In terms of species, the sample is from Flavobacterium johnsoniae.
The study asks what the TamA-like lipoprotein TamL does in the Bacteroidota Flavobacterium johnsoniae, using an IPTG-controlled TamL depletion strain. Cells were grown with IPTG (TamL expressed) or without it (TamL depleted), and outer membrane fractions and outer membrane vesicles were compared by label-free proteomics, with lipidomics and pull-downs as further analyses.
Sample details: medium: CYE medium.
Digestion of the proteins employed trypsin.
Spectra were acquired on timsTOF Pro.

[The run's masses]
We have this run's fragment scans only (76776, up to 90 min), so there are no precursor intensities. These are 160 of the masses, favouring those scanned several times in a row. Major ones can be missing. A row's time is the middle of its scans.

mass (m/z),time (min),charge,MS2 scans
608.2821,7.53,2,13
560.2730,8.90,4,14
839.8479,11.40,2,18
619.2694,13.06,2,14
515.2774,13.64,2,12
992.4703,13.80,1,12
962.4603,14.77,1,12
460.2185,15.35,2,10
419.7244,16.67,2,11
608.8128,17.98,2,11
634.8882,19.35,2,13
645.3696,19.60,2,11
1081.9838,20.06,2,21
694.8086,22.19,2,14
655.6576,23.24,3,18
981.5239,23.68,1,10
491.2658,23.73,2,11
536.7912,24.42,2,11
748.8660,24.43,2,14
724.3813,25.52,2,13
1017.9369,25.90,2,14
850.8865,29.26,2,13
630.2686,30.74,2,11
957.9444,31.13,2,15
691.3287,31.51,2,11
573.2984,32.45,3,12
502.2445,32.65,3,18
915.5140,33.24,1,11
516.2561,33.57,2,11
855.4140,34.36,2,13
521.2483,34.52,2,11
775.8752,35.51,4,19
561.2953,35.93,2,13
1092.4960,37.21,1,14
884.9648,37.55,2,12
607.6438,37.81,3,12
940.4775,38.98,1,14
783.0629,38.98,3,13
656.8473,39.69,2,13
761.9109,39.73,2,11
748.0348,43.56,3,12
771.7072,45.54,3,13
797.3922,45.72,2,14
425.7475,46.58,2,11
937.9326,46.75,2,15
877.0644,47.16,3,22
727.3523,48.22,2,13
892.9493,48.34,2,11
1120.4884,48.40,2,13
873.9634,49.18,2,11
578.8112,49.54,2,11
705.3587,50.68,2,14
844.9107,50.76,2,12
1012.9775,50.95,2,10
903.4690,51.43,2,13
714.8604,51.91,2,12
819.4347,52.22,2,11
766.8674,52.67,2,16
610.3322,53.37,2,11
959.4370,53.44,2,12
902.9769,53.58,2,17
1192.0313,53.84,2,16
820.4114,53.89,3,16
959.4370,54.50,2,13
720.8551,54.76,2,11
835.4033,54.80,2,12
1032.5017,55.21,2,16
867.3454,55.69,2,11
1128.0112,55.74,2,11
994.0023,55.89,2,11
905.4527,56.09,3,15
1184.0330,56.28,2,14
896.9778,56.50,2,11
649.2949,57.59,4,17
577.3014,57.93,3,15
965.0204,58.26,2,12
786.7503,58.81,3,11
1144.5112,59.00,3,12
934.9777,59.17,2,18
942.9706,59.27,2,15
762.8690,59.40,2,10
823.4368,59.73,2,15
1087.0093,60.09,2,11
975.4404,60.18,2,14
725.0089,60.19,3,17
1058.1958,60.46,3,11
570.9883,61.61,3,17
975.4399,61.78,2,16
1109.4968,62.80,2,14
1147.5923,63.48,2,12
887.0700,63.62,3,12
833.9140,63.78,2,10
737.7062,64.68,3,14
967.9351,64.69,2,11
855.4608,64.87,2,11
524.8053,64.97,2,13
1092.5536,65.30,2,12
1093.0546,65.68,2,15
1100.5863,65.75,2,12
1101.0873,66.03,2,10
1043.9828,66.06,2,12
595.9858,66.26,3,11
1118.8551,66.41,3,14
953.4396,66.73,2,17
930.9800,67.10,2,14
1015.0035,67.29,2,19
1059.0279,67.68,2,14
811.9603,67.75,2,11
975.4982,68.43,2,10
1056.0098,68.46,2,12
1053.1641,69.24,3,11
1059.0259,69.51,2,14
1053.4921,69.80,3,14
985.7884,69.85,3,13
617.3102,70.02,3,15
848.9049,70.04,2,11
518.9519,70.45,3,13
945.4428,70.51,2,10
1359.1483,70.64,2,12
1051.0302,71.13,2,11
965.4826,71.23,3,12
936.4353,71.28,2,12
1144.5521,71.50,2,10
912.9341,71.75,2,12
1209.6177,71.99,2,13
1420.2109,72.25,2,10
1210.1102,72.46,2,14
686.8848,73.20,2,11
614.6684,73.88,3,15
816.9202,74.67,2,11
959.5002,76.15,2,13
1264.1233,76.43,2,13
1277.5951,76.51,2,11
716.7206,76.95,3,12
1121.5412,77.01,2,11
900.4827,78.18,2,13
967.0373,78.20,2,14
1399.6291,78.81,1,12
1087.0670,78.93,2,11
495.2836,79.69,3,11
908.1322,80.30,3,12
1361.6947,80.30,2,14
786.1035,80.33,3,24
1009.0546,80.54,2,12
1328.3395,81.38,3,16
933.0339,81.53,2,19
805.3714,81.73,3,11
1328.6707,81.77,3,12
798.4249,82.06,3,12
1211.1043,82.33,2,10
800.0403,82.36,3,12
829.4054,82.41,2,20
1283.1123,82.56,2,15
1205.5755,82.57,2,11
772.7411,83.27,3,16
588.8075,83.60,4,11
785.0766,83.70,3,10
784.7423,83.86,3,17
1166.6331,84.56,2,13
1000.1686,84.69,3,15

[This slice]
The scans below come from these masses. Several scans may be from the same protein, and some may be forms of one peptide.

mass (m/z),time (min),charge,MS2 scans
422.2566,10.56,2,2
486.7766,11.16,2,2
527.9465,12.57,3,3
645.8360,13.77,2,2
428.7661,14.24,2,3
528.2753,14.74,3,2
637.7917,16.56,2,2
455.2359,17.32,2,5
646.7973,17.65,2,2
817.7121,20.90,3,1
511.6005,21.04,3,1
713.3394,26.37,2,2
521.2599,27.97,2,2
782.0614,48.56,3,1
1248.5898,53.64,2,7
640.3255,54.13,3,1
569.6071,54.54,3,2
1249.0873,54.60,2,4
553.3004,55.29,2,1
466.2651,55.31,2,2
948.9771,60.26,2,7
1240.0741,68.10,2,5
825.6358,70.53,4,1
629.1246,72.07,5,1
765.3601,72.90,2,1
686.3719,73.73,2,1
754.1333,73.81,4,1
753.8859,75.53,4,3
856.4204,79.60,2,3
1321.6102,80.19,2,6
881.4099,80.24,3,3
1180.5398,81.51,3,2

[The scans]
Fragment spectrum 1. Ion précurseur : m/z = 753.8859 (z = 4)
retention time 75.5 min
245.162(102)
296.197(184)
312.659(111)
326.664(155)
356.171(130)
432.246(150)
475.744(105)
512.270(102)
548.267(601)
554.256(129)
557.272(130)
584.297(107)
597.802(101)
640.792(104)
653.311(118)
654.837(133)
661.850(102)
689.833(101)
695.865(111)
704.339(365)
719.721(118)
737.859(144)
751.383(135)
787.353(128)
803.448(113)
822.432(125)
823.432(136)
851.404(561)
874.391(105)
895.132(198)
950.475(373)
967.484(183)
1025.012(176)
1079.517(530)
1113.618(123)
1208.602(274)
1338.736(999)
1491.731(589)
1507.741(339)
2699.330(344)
Fragment annotation: 704.339 = y6, 851.404 = y7 +F, 950.475 = y8 +V, 475.744 = y8^2+, 1079.517 = y9 +E, 689.833 = y12^2+ +NGQ, 1491.731 = y13 +I, 2699.330 = y25, 737.859 = y13-NH3^2+, 296.197 = b3-H2O, 695.865 = b14-H2O^2+
Peptide candidates:
1) LTVPGNHFVVASGELINGQEVFSADHFK (90%)

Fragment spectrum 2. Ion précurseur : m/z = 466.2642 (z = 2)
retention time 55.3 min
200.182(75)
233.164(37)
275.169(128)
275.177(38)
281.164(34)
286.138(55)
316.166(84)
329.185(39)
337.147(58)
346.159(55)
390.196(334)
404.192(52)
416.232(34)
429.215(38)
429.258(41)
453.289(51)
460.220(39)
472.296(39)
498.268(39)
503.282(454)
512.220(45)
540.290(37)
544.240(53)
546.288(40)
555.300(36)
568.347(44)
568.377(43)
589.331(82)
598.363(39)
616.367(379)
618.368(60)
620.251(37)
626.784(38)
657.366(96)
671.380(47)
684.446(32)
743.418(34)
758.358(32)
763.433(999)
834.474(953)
Fragment annotation: 275.169 = y3 +GAK, 390.196 = y4 +D, 503.282 = y5 +L, 616.367 = y6 +I, 763.433 = y7 +F, 834.474 = y8 +A, 316.166 = b3 +PAF, 429.258 = b4 +I, 657.366 = b6 +LD, 598.363 = y6-H2O, 286.138 = internal LDG
Peptide candidates:
1) PAFILDGAK (99%)

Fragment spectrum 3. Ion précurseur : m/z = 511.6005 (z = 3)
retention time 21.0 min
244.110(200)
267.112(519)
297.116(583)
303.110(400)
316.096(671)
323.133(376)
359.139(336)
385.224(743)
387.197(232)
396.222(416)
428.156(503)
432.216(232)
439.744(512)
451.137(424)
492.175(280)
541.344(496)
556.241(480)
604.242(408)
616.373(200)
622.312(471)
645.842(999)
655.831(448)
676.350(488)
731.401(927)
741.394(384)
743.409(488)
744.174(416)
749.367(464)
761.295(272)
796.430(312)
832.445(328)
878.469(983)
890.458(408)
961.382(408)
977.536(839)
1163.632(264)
Fragment annotation: 616.373 = y6, 731.401 = y7 +D, 878.469 = y8 +F, 439.744 = y8^2+, 977.536 = y9 +V, 645.842 = y12^2+ +QGQ, 556.241 = b6
Peptide candidates:
1) NGAQGQVFDGGNKIK (90%)

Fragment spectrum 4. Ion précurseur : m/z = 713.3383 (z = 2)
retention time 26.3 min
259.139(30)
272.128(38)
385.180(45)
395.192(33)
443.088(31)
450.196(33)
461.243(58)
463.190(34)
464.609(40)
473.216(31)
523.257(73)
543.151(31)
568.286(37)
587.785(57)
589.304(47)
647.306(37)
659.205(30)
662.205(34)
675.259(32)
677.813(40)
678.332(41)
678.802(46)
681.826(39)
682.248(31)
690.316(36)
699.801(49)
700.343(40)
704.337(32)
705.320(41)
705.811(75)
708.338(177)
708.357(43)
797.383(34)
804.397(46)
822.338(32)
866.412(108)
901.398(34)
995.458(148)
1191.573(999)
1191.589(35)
Fragment annotation: 523.257 = y5, 708.338 = y7 +GQ, 866.412 = y9 +SA, 995.458 = y10 +E, 1191.573 = y12 +PV, 677.813 = y13^2+ +Y, 647.306 = b6, 587.785 = y12-NH3^2+, 700.343 = b7-H2O, 704.337 = precursor-H2O^2+
Peptide candidates:
1) AYPVESAGQGAYGR (99%)

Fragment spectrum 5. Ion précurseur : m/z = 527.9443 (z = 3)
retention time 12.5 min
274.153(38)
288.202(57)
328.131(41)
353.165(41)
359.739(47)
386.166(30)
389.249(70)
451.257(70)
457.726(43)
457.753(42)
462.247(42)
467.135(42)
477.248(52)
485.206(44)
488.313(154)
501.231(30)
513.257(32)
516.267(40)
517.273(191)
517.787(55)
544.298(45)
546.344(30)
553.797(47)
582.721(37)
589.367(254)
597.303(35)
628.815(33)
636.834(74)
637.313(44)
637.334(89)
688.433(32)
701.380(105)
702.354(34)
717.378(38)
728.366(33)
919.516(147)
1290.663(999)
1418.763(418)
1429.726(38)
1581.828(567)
Fragment annotation: 288.202 = y2 +IR, 389.249 = y3 +T, 488.313 = y4 +V, 589.367 = y5 +T, 919.516 = y8 +SDK, 1290.663 = y12, 1418.763 = y13 +K, 597.303 = b11^2+, 451.257 = y8-H2O^2+, 544.298 = y10-NH3^2+, 636.834 = y12-H2O^2+, 637.313 = y12-NH3^2+, 701.380 = y13-NH3^2+, 274.153 = b2-H2O, 1581.828 = precursor, 637.334 = y12-H2O^2+ M+1
Peptide candidates:
1) YKDAANSDKTVTIR (99%)

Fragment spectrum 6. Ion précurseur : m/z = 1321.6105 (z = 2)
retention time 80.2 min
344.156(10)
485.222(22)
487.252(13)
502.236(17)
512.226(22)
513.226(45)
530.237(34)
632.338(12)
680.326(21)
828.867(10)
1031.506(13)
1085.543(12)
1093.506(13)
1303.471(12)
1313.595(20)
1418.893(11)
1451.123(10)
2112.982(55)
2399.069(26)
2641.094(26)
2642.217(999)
Fragment annotation: 680.326 = y6, 2112.982 = y18, 530.237 = b5, 1031.506 = b10, 512.226 = b5-H2O, 2642.217 = precursor
Peptide candidates:
1) GWNTAPYLGASEFYLEYGDFDVK (60%)

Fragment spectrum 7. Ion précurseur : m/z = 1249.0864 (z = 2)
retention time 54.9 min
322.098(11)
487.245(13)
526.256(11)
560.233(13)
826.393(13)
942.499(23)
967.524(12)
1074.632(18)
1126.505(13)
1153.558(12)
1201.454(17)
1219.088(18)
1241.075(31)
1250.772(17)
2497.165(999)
Fragment annotation: 1153.558 = y10, 487.245 = b5, 942.499 = b9, 1126.505 = y21-H2O^2+, 826.393 = b8-NH3, 2497.165 = precursor
Peptide candidates:
1) LNGTTNEIVGTDEITYTN[Deamidated]NSPDK (15%)
2) LNGTTNEIVGTDEITYTNN[Deamidated]SPDK (15%)
3) LNGTTNEIVGTDEITYTNNSPDK isolated at M+1 (10%)
4) LN[Deamidated]GTTNEIVGTDEITYTNNSPDK (5%)

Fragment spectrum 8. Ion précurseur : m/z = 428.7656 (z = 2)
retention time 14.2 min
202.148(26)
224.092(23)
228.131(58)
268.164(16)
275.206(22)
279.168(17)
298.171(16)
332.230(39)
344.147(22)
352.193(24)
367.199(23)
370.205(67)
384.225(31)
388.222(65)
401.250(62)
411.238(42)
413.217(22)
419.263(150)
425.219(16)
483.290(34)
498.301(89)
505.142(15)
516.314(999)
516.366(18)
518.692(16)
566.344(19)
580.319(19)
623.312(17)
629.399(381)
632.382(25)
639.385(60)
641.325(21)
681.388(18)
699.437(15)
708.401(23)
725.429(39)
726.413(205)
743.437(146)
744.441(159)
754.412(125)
Fragment annotation: 275.206 = y2 +KK, 332.230 = y3 +G, 419.263 = y4 +S, 516.314 = y5 +P, 629.399 = y6 +L, 743.437 = y7 +N, 228.131 = b2 +IN, 401.250 = y4-H2O, 498.301 = y5-H2O, 725.429 = y7-H2O, 726.413 = y7-NH3, 370.205 = internal PSGK
Peptide candidates:
1) INLPSGKK (99%)

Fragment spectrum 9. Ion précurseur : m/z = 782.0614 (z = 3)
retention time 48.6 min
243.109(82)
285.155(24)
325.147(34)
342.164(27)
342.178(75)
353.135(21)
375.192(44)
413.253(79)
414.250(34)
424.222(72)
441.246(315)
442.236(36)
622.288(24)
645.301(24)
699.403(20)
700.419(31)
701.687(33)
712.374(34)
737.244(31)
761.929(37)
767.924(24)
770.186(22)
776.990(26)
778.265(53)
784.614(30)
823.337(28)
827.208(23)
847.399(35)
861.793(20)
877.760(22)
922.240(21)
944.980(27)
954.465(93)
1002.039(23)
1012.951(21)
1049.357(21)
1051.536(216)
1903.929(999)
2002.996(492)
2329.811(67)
Fragment annotation: 847.399 = y17^2+, 1903.929 = y19 +PL, 2002.996 = y20 +V, 1051.536 = y21^2+ +V, 243.109 = b3 +GNA, 342.178 = b4 +V, 441.246 = b5 +V, 712.374 = b15^2+, 424.222 = b5-NH3, 413.253 = a5, 285.155 = internal NAV
Peptide candidates:
1) GNAVVPLTGSRN[Deamidated]GAQGQVFDGGNK (70%)
2) GNAVVPLTGSRNGAQ[Deamidated]GQVFDGGNK (10%)

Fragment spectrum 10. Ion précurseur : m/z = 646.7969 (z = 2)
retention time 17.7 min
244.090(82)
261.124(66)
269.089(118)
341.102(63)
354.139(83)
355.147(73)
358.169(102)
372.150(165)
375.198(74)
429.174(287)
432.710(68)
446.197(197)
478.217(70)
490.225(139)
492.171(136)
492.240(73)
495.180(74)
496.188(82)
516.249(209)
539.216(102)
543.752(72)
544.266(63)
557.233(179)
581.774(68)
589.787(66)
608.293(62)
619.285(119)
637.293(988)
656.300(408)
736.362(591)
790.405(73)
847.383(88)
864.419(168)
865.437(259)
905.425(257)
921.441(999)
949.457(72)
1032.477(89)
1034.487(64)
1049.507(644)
Fragment annotation: 375.198 = y4, 490.225 = y5 +D, 637.293 = y6 +F, 736.362 = y7 +V, 864.419 = y8 +Q, 432.710 = y8^2+, 921.441 = y9 +G, 1049.507 = y10 +Q, 244.090 = b3 +N[Deamidated]GA, 372.150 = b4 +Q, 429.174 = b5 +G, 557.233 = b6 +Q, 656.300 = b7 +V, 358.169 = y4-NH3, 619.285 = y6-H2O, 847.383 = y8-NH3, 1032.477 = y10-NH3, 516.249 = y10-H2O^2+, 354.139 = b4-H2O, 539.216 = b6-H2O
Peptide candidates:
1) N[Deamidated]GAQGQVFDGGNK (99%)

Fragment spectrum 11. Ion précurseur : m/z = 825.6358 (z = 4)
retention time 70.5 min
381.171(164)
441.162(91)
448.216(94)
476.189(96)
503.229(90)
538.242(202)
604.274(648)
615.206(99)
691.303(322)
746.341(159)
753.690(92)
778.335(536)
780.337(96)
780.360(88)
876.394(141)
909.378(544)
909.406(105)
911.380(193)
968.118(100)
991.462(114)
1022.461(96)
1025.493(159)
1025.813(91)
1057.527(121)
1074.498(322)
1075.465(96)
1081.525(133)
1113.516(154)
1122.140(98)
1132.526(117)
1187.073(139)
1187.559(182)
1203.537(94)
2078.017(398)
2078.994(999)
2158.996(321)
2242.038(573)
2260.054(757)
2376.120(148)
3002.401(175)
Fragment annotation: 604.274 = y5, 691.303 = y6 +S, 778.335 = y7 +S, 909.378 = y8 +M, 1022.461 = y9 +I, 991.462 = y17^2+, 2078.994 = y18 +P, 3002.401 = y26, 503.229 = y9-NH3^2+, 780.360 = y14-H2O^2+, 381.171 = b4-H2O, 746.341 = b7-H2O, 1074.498 = b10-H2O, 1075.465 = b10-NH3, 538.242 = b10-NH3^2+, 1203.537 = b11-H2O, 2158.996 = b19-H2O, 2260.054 = b20-H2O, 1187.073 = b21-H2O^2+, 1187.559 = b21-NH3^2+
Peptide candidates:
1) EPATDLHEQAEPFTRPDLETIMSSPDNMK (90%)

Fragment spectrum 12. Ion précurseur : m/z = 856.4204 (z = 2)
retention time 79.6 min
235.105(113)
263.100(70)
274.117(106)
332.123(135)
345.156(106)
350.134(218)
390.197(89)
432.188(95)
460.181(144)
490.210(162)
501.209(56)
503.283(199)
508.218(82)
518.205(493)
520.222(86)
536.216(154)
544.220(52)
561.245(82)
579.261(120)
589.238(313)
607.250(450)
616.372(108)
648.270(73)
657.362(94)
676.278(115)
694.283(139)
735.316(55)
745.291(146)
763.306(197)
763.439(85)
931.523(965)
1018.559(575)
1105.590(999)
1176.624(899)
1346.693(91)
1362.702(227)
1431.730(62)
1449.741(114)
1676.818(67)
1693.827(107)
Relative to scan 2, the neutral mass is about 780.31 Da heavier. The peaks in common include that scan's y4, y5, y6 and y7.
Fragment annotation: 390.197 = y4, 503.283 = y5 +L, 616.372 = y6 +I, 763.439 = y7 +F, 931.523 = y9 +PA, 1018.559 = y10 +S, 1105.590 = y11 +S, 1176.624 = y12 +A, 1362.702 = y13 +W, 1449.741 = y14 +S, 263.100 = b2 +DF, 350.134 = b3 +S, 536.216 = b4 +W, 607.250 = b5 +A, 694.283 = b6 +S, 1431.730 = y14-H2O, 332.123 = b3-H2O, 518.205 = b4-H2O, 589.238 = b5-H2O, 676.278 = b6-H2O, 763.306 = b7-H2O, 235.105 = a2, 508.218 = a4, 274.117 = internal SW, 345.156 = internal SWA, 432.188 = internal SWAS, 657.362 = internal PAFILD
Peptide candidates:
1) DFSWASSPAFILDGAK (99%)

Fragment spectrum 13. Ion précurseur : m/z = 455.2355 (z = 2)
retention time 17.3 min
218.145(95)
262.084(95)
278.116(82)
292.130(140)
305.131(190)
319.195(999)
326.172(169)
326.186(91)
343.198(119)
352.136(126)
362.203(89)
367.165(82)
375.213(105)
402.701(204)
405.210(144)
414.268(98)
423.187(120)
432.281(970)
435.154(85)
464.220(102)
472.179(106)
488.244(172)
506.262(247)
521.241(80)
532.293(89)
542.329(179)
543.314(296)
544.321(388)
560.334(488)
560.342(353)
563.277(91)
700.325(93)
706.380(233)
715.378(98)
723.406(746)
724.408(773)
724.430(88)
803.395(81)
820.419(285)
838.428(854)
Fragment annotation: 319.195 = y3 +TAK, 432.281 = y4 +I, 560.342 = y5 +Q, 723.406 = y6 +Y, 362.203 = y6^2+, 838.428 = y7 +D, 414.268 = y4-H2O, 542.329 = y5-H2O, 543.314 = y5-NH3, 706.380 = y6-NH3, 820.419 = y7-H2O, 292.130 = internal YQ, 343.198 = internal QIT, 405.210 = internal YQI, 506.262 = internal YQIT
Peptide candidates:
1) ADYQITAK (99%)

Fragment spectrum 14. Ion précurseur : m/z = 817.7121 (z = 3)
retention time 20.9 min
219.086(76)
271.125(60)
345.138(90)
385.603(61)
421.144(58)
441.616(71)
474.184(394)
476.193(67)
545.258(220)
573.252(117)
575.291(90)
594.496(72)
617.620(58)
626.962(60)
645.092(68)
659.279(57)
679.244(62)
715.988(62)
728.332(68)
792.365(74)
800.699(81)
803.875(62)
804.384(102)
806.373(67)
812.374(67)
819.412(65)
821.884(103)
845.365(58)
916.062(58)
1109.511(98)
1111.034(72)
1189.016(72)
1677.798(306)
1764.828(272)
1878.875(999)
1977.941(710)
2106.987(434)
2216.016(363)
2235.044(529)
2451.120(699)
Fragment annotation: 575.291 = y9^2+, 1677.798 = y15, 1764.828 = y16 +S, 1878.875 = y17 +N, 1977.941 = y18 +V, 2106.987 = y19 +E, 2235.044 = y20 +Q, 345.138 = b3 +SEQ, 474.184 = b4 +E, 573.252 = b5 +V, 845.365 = b8 +NSA, 1109.511 = y20-NH3^2+, 545.258 = a5, 2451.120 = precursor
Peptide candidates:
1) SEQEVNSASNANAGTEKTWHYK (90%)

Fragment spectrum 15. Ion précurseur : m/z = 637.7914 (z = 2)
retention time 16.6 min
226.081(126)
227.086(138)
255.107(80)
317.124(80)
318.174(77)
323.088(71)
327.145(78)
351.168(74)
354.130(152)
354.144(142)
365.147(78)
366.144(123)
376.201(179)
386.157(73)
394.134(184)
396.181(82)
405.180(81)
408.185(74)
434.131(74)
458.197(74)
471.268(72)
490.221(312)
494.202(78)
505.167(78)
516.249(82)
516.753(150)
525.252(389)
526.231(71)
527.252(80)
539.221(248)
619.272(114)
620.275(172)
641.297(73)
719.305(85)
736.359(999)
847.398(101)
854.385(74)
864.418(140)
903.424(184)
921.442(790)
Relative to scan 10, the neutral mass is about 18.01 Da lighter. Shared peaks include scan 10's y5, y7, y8 and y9. Moved by the same mass: that scan's b3 to 226.081, b4 to 354.144, b6 to 539.221.
Fragment annotation: 318.174 = y3 +GNK, 490.221 = y5 +DG, 736.359 = y7 +VF, 864.418 = y8 +Q, 921.442 = y9 +G, 525.252 = y10^2+ +Q, 226.081 = b3 +N[Ammonia-loss]GA, 354.144 = b4 +Q, 539.221 = b6 +GQ, 619.272 = y6-H2O, 847.398 = y8-NH3, 903.424 = y9-H2O, 516.249 = y10-H2O^2+, 394.134 = b5-NH3, 620.275 = b7-H2O
Peptide candidates:
1) N[Ammonia-loss]GAQGQVFDGGNK (70%)

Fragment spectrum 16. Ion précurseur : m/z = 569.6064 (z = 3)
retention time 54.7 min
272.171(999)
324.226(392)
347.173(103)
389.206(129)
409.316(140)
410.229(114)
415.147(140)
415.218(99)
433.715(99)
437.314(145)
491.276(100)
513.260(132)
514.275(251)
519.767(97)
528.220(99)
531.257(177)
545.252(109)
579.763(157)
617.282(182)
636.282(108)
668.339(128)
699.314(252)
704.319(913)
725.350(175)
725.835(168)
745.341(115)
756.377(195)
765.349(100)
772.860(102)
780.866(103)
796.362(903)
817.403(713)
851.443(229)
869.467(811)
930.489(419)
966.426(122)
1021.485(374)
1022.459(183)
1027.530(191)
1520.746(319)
Fragment annotation: 699.314 = y5, 796.362 = y6 +P, 1021.485 = y8 +PQ, 579.763 = y9^2+ +H, 725.350 = y11^2+ +YK, 1520.746 = y12 +A, 668.339 = b5-H2O, 491.276 = internal KHPQ
Peptide candidates:
1) WAYKHPQPDDFFR (99%)

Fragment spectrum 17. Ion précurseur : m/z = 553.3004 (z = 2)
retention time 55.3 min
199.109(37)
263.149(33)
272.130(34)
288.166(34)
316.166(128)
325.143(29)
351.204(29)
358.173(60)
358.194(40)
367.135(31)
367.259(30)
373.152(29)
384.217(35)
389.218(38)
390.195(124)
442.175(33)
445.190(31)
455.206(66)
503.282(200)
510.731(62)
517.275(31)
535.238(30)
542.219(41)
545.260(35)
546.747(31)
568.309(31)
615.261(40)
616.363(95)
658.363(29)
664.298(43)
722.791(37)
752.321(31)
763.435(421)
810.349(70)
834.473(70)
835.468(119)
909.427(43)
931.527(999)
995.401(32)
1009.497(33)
Relative to scan 2, this peptide measures about 174.07 Da heavier. The peaks in common include scan 2's y4, y5, y6, y7 and y8.
Fragment annotation: 390.195 = y4, 503.282 = y5 +L, 616.363 = y6 +I, 763.435 = y7 +F, 834.473 = y8 +A, 931.527 = y9 +P, 316.166 = internal PAF
Peptide candidates:
1) SSPAFILDGAK (99%)

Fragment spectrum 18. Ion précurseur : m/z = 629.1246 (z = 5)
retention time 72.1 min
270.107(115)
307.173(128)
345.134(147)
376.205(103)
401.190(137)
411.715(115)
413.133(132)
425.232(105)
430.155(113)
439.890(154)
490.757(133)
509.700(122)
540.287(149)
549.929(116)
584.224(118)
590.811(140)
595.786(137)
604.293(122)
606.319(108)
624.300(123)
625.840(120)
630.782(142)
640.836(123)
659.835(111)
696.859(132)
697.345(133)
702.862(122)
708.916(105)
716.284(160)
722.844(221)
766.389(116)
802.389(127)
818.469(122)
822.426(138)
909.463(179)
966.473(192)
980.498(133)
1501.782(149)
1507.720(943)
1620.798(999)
Fragment annotation: -
Peptide candidates: no confident match

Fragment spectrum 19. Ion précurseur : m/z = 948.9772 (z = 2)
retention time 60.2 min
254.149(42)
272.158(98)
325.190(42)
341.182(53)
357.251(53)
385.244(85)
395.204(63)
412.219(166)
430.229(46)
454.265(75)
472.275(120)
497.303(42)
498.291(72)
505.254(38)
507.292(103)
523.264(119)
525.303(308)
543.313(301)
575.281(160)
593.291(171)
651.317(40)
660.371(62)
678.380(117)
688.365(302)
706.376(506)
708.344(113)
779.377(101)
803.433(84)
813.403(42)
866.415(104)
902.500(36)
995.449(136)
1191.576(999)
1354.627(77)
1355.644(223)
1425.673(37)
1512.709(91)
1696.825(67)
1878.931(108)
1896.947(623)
Against scan 4, this peptide measures about 471.28 Da heavier. Shared peaks include scan 4's y5, y7, y9, y10 and y12.
Fragment annotation: 395.204 = y3 +YGR, 523.264 = y5 +GA, 651.317 = y6 +Q, 708.344 = y7 +G, 779.377 = y8 +A, 866.415 = y9 +S, 995.449 = y10 +E, 1191.576 = y12 +PV, 1354.627 = y13 +Y, 1425.673 = y14 +A, 1512.709 = y15 +S, 813.403 = y16^2+ +L, 1696.825 = y17 +A, 272.158 = b3 +SLA, 385.244 = b4 +L, 472.275 = b5 +S, 543.313 = b6 +A, 706.376 = b7 +Y, 803.433 = b8 +P, 902.500 = b9 +V, 254.149 = b3-H2O, 454.265 = b5-H2O, 525.303 = b6-H2O, 688.365 = b7-H2O, 357.251 = a4, 678.380 = a7, 1896.947 = precursor
Peptide candidates:
1) SLALSAYPVESAGQGAYGR (95%)

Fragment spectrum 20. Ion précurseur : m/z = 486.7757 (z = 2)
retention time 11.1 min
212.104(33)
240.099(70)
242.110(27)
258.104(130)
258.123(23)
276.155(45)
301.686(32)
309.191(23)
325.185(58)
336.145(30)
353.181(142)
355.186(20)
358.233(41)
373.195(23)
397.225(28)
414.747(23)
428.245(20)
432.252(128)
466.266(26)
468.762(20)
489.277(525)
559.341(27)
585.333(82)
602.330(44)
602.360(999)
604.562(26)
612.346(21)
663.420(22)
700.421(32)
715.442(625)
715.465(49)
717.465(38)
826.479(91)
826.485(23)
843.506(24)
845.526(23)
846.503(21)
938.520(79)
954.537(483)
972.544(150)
Fragment annotation: 432.252 = y3 +KER, 489.277 = y4 +G, 602.360 = y5 +L, 301.686 = y5^2+, 715.442 = y6 +I, 358.233 = y6^2+, 843.506 = y7 +Q, 258.104 = b2 +EQ, 585.333 = y5-NH3, 826.479 = y7-NH3, 240.099 = b2-H2O, 353.181 = b3-H2O, 466.266 = b4-H2O, 972.544 = precursor
Peptide candidates:
1) EQILGKER (99%)

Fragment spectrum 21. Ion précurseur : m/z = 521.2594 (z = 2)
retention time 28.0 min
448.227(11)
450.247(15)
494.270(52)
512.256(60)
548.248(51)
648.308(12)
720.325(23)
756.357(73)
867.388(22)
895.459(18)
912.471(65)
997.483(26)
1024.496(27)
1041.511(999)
Fragment annotation: 494.270 = y4, 756.357 = y6 +FD, 912.471 = y7 +R, 548.248 = b4, 720.325 = b6 +TA, 867.388 = b7 +F, 895.459 = y7-NH3, 448.227 = y7-NH3^2+, 512.256 = precursor-H2O^2+, 1041.511 = precursor
Peptide candidates:
1) ERFDTAFR (99%)

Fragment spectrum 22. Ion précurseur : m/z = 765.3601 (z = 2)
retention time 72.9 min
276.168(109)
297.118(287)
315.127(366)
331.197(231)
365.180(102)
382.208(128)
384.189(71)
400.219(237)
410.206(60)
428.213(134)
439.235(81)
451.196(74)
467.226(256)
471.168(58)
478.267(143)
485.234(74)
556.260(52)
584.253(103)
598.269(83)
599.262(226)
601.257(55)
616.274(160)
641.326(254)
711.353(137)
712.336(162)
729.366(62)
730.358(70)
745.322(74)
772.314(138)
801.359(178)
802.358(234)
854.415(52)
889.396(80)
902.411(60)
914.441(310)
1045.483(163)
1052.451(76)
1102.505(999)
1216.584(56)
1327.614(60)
Fragment annotation: 331.197 = y3 +KPS, 478.267 = y4 +F, 641.326 = y5 +Y, 801.359 = y6 +C[Carbamidomethyl], 914.441 = y7 +L, 1045.483 = y8 +M, 1102.505 = y9 +G, 315.127 = b3 +EAN, 428.213 = b4 +I, 485.234 = b5 +G, 616.274 = b6 +M, 889.396 = b8 +LC[Carbamidomethyl], 1052.451 = b9 +Y, 1327.614 = b11 +FK, 297.118 = b3-H2O, 410.206 = b4-H2O, 467.226 = b5-H2O, 598.269 = b6-H2O, 711.353 = b7-H2O, 712.336 = b7-NH3, 400.219 = a4, 276.168 = internal FK, 439.235 = internal YFK, 471.168 = internal C[Carbamidomethyl]YF, 584.253 = internal LC[Carbamidomethyl]YF, 599.262 = internal C[Carbamidomethyl]YFK
Peptide candidates:
1) EANIGMLC[Carbamidomethyl]YFKPS (99%)

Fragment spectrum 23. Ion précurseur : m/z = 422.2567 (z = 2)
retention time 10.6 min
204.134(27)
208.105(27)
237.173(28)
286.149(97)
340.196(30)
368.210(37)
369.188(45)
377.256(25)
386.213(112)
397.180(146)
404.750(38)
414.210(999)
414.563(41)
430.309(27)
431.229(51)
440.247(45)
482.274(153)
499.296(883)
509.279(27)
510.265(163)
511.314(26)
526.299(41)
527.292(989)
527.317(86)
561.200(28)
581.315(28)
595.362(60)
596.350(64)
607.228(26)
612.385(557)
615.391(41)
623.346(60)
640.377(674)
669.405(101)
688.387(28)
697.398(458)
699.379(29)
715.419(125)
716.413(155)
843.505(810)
Fragment annotation: 204.134 = y2 +GK, 286.149 = b2 +RE, 414.210 = b3 +Q, 527.292 = b4 +I, 640.377 = b5 +L, 697.398 = b6 +G, 397.180 = b3-NH3, 509.279 = b4-H2O, 510.265 = b4-NH3, 623.346 = b5-NH3, 340.196 = b6-H2O^2+, 386.213 = a3, 499.296 = a4, 612.385 = a5, 669.405 = a6, 843.505 = precursor
Peptide candidates:
1) REQILGK (95%)

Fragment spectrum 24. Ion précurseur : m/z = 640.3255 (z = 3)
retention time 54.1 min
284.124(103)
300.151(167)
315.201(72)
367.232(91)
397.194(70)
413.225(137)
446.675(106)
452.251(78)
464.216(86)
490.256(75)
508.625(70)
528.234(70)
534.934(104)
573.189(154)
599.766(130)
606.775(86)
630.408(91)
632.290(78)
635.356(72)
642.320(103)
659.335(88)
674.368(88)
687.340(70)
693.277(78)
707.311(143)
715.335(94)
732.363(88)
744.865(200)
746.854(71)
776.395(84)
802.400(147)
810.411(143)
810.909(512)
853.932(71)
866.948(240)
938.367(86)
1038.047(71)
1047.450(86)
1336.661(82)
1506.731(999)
Fragment annotation: 674.368 = y5, 490.256 = y8^2+ +FSA, 1506.731 = y13, 810.411 = y14^2+ +I, 866.948 = y15^2+ +L, 300.151 = b3 +GEL, 659.335 = y11-H2O^2+, 744.865 = y13-H2O^2+
Peptide candidates:
1) GELINGQEVFSADHFKK (70%)

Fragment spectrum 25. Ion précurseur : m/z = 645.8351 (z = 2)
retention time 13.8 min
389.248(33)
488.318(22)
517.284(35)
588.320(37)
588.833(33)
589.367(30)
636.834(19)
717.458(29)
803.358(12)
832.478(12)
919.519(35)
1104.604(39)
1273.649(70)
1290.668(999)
Against scan 5, this peptide measures about 291.16 Da lighter. Recurring here: that scan's y3, y4, y5 and y8.
Fragment annotation: 389.248 = y3 +TIR, 488.318 = y4 +V, 589.367 = y5 +T, 717.458 = y6 +K, 832.478 = y7 +D, 919.519 = y8 +S, 517.284 = y9^2+ +N, 1104.604 = y10 +A, 588.320 = y11^2+ +A, 803.358 = b8, 636.834 = precursor-H2O^2+, 1290.668 = precursor
Peptide candidates:
1) DAANSDKTVTIR (99%)

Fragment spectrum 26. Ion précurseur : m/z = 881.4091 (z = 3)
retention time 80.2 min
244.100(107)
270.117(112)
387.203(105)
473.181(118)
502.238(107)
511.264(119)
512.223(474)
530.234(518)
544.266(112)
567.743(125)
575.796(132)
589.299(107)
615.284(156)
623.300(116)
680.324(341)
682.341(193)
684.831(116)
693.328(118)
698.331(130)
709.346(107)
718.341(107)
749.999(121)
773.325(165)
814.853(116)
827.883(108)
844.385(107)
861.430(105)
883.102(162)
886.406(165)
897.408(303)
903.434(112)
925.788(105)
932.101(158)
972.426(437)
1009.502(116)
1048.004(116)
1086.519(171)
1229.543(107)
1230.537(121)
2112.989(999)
Fragment annotation: 623.300 = y5, 680.324 = y6 +G, 972.426 = y8 +EY, 698.331 = y11^2+ +FYL, 2112.989 = y18, 530.234 = b5, 903.434 = b8 +PYL, 1048.004 = y18-H2O^2+, 512.223 = b5-H2O, 773.325 = b7-NH3, 886.406 = b8-NH3, 1229.543 = b12-H2O, 1230.537 = b12-NH3, 502.238 = a5, 589.299 = internal PYLGAS
Peptide candidates:
1) GWNTAPYLGASEFYLEYGDFDVK (90%)

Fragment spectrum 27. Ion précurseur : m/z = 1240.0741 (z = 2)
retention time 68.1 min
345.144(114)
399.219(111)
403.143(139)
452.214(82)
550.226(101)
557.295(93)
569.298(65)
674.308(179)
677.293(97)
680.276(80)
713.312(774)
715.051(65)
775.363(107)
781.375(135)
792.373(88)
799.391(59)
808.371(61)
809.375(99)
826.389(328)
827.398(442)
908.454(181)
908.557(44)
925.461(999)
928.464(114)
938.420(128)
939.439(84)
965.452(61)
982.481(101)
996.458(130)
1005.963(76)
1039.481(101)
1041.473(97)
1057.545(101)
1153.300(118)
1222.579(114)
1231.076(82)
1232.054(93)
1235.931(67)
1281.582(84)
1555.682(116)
Fragment annotation: 674.308 = y6, 775.363 = y7 +T, 938.420 = y8 +Y, 1039.481 = y9 +T, 1281.582 = y11 +EI, 827.398 = y15^2+, 713.312 = b7, 826.389 = b8 +I, 925.461 = b9 +V, 982.481 = b10 +G, 939.439 = y17-H2O^2+, 996.458 = y18-H2O^2+, 452.214 = b5-H2O, 808.371 = b8-H2O, 809.375 = b8-NH3, 908.454 = b9-NH3, 965.452 = b10-NH3, 1231.076 = precursor-H2O^2+, 403.143 = internal GTDE
Peptide candidates:
1) LN[Ammonia-loss]GTTNEIVGTDEITYTNNSPDK (35%)

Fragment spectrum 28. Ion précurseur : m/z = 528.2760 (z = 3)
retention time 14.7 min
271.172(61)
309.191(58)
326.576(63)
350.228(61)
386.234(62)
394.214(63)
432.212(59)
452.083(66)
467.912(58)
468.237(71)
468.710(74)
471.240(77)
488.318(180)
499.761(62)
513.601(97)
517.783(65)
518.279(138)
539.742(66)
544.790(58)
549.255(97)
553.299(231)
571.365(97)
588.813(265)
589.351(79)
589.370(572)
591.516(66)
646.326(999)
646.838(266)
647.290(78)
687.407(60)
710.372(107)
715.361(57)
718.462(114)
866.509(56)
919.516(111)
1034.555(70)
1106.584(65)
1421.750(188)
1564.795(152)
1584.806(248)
Compared with scan 5, the neutral mass is about 1.00 Da heavier. Recurring here: that scan's y4, y5 and y8.
Fragment annotation: 488.318 = y4, 589.370 = y5 +T, 919.516 = y8 +SDK, 1034.555 = y9 +N[Deamidated], 517.783 = y9^2+, 553.299 = y10^2+ +A, 588.813 = y11^2+ +A, 646.326 = y12^2+ +D, 710.372 = y13^2+ +K, 271.172 = y2-NH3, 571.365 = y5-H2O, 350.228 = y6-H2O^2+, 544.790 = y10-NH3^2+, 539.742 = b10-NH3^2+
Peptide candidates:
1) YKDAAN[Deamidated]SDKTVTIR (98%)

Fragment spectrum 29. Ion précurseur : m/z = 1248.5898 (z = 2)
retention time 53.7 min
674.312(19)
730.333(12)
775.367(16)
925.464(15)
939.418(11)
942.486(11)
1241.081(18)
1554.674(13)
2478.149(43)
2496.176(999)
Fragment annotation: 674.312 = y6, 775.367 = y7 +T, 1554.674 = y14, 730.333 = b7, 942.486 = b9 +IV, 925.464 = b9-NH3, 2496.176 = precursor
Peptide candidates:
1) LNGTTNEIVGTDEITYTNNSPDK (60%)

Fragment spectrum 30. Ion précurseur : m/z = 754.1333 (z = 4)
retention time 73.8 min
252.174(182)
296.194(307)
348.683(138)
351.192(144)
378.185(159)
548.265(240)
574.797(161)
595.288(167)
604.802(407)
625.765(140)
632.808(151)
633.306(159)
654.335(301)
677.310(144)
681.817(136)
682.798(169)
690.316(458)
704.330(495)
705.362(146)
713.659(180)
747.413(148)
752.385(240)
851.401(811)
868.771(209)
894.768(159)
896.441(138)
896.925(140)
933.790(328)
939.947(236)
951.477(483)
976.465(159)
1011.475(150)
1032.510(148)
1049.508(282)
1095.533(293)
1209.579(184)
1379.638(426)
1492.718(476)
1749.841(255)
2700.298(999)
Compared with scan 1, this peptide measures about 0.99 Da heavier. The peaks in common include scan 1's y6 and y7. Shifted by that mass, divided by the ion's charge: scan 1's y12^2+ to 690.316, y13 to 1492.718, y25 to 2700.298.
Fragment annotation: 704.330 = y6, 851.401 = y7 +F, 632.808 = y11^2+, 1379.638 = y12 +N[Deamidated], 690.316 = y12^2+, 1492.718 = y13 +I, 896.441 = y16^2+ +GEL, 939.947 = y17^2+ +S, 2700.298 = y25, 933.790 = y26^3+ +V, 1032.510 = b20^2+, 595.288 = y10-H2O^2+, 296.194 = b3-H2O, 351.192 = b7-H2O^2+, 633.306 = y11^2+ M+1
Peptide candidates:
1) LTVPGNHFVVASGELIN[Deamidated]GQEVFSADHFK (90%)

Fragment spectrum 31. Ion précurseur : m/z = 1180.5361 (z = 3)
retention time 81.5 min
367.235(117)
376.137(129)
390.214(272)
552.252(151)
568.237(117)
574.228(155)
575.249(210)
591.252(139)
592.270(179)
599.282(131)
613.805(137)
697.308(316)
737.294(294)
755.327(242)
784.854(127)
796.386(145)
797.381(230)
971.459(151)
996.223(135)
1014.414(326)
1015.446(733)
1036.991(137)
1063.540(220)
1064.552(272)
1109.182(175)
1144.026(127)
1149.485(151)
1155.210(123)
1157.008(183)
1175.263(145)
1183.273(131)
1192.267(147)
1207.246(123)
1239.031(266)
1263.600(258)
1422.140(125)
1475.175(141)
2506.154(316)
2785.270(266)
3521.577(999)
Fragment annotation: 390.214 = y3 +GWK, 697.308 = y5 +FC[Carbamidomethyl], 796.386 = y6 +V, 1063.540 = y9 +PGI, 613.805 = y10^2+ +Y, 2785.270 = y26, 591.252 = b4, 574.228 = b4-NH3, 737.294 = b5-NH3, 367.235 = internal PGIV, 1064.552 = y9 M+1
Peptide candidates:
1) QWFEYPYPAATNVAGNEGGMEYPGIVFC[Carbamidomethyl]GWK isolated at M+1 (30%)
2) QWFEYPYPAATN[Deamidated]VAGNEGGMEYPGIVFC[Carbamidomethyl]GWK (15%)

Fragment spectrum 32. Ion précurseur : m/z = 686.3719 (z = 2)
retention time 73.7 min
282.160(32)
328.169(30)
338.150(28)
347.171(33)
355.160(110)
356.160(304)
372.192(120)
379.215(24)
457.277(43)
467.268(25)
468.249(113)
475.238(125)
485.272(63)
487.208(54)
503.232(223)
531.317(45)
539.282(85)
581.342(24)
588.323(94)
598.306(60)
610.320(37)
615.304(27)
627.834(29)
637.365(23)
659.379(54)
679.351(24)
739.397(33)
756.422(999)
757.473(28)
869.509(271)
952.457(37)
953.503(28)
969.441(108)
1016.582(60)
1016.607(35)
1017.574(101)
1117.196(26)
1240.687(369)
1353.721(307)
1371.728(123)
Fragment annotation: 531.317 = y5, 659.379 = y6 +Q, 756.422 = y7 +P, 869.509 = y8 +L, 1016.582 = y9 +F, 1240.687 = y11 +Q[Ammonia-loss]I, 356.160 = b3 +MQ[Ammonia-loss]I, 503.232 = b4 +F, 739.397 = y7-NH3, 338.150 = b3-H2O, 598.306 = b5-H2O, 952.457 = b8-H2O, 328.169 = a3, 475.238 = a4, 1371.728 = precursor, 355.160 = internal PQE, 372.192 = internal Q[Ammonia-loss]IF, 468.249 = internal LPQE, 485.272 = internal Q[Ammonia-loss]IFL, 539.282 = internal PQELA, 610.320 = internal PQELAA
Peptide candidates:
1) MQ[Ammonia-loss]IFLPQELAAK (70%)

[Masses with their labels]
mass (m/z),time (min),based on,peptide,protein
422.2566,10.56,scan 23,REQILGK,Aminopeptidase N-like protein peptidase family M1 (A5FEB2)
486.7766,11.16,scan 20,EQILGKER,Aminopeptidase N-like protein peptidase family M1 (A5FEB2)
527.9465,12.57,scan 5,YKDAANSDKTVTIR,Aminopeptidase N-like protein peptidase family M1 (A5FEB2)
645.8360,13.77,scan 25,DAANSDKTVTIR,Aminopeptidase N-like protein peptidase family M1 (A5FEB2)
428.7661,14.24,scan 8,INLPSGKK,Aminopeptidase N-like protein peptidase family M1 (A5FEB2)
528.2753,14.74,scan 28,YKDAAN[Deamidated]SDKTVTIR,Aminopeptidase N-like protein peptidase family M1 (A5FEB2)
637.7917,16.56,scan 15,N[Ammonia-loss]GAQGQVFDGGNK (uncertain),"Aminopeptidase N-like protein peptidase family M1 (A5FEB2), if the peptide is right"
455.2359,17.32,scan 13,ADYQITAK,Aminopeptidase N-like protein peptidase family M1 (A5FEB2)
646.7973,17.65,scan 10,N[Deamidated]GAQGQVFDGGNK,Aminopeptidase N-like protein peptidase family M1 (A5FEB2)
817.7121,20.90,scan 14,SEQEVNSASNANAGTEKTWHYK,Aminopeptidase N-like protein peptidase family M1 (A5FEB2)
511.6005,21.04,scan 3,NGAQGQVFDGGNKIK,Aminopeptidase N-like protein peptidase family M1 (A5FEB2)
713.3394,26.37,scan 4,AYPVESAGQGAYGR,Aminopeptidase N-like protein peptidase family M1 (A5FEB2)
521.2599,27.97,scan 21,ERFDTAFR,Aminopeptidase N-like protein peptidase family M1 (A5FEB2)
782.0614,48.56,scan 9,GNAVVPLTGSRN[Deamidated]GAQGQVFDGGNK (uncertain),"Aminopeptidase N-like protein peptidase family M1 (A5FEB2), if the peptide is right"
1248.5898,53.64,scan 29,LNGTTNEIVGTDEITYTNNSPDK (uncertain),"Aminopeptidase N-like protein peptidase family M1 (A5FEB2), if the peptide is right"
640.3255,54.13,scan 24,GELINGQEVFSADHFKK (uncertain),"Aminopeptidase N-like protein peptidase family M1 (A5FEB2), if the peptide is right"
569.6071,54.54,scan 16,WAYKHPQPDDFFR,Aminopeptidase N-like protein peptidase family M1 (A5FEB2)
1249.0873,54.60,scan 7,LNGTTNEIVGTDEITYTN[Deamidated]NSPDK (only a guess),"Aminopeptidase N-like protein peptidase family M1 (A5FEB2), if the peptide is right"
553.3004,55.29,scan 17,SSPAFILDGAK,Aminopeptidase N-like protein peptidase family M1 (A5FEB2)
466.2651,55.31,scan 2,PAFILDGAK,Aminopeptidase N-like protein peptidase family M1 (A5FEB2)
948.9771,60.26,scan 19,SLALSAYPVESAGQGAYGR,Aminopeptidase N-like protein peptidase family M1 (A5FEB2)
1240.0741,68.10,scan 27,LN[Ammonia-loss]GTTNEIVGTDEITYTNNSPDK (only a guess),"Aminopeptidase N-like protein peptidase family M1 (A5FEB2), if the peptide is right"
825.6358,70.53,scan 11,EPATDLHEQAEPFTRPDLETIMSSPDNMK,Aminopeptidase N-like protein peptidase family M1 (A5FEB2)
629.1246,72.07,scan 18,unlabelled,-
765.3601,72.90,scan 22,EANIGMLC[Carbamidomethyl]YFKPS,Aminopeptidase N-like protein peptidase family M1 (A5FEB2)
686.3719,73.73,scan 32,MQ[Ammonia-loss]IFLPQELAAK (uncertain),"Aminopeptidase N-like protein peptidase family M1 (A5FEB2), if the peptide is right"
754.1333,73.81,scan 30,LTVPGNHFVVASGELIN[Deamidated]GQEVFSADHFK,Aminopeptidase N-like protein peptidase family M1 (A5FEB2)
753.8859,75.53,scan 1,LTVPGNHFVVASGELINGQEVFSADHFK,Aminopeptidase N-like protein peptidase family M1 (A5FEB2)
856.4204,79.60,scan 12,DFSWASSPAFILDGAK,Aminopeptidase N-like protein peptidase family M1 (A5FEB2)
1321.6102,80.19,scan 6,GWNTAPYLGASEFYLEYGDFDVK (uncertain),"Aminopeptidase N-like protein peptidase family M1 (A5FEB2), if the peptide is right"
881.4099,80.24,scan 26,GWNTAPYLGASEFYLEYGDFDVK,Aminopeptidase N-like protein peptidase family M1 (A5FEB2)
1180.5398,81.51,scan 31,QWFEYPYPAATNVAGNEGGMEYPGIVFC[Carbamidomethyl]GWK isolated at M+1 (only a guess),"Aminopeptidase N-like protein peptidase family M1 (A5FEB2), if the peptide is right"

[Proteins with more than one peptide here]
- Scans 1, 2, 3, 4, 5, 8, 10, 11, 12, 13, 14, 16, 17, 19, 20, 21, 22, 23, 25, 26, 28 and 30: 20 peptides of Aminopeptidase N-like protein peptidase family M1 (Fjoh_3437, A5FEB2). These scans cover residues 72-79, 132-146, 232-282, 284-319, 325-367, 468-509, 516-530 and 536-548 of its 756 residues. Scans 6, 7, 9, 15, 24, 27, 29, 31 and 32 may belong here too.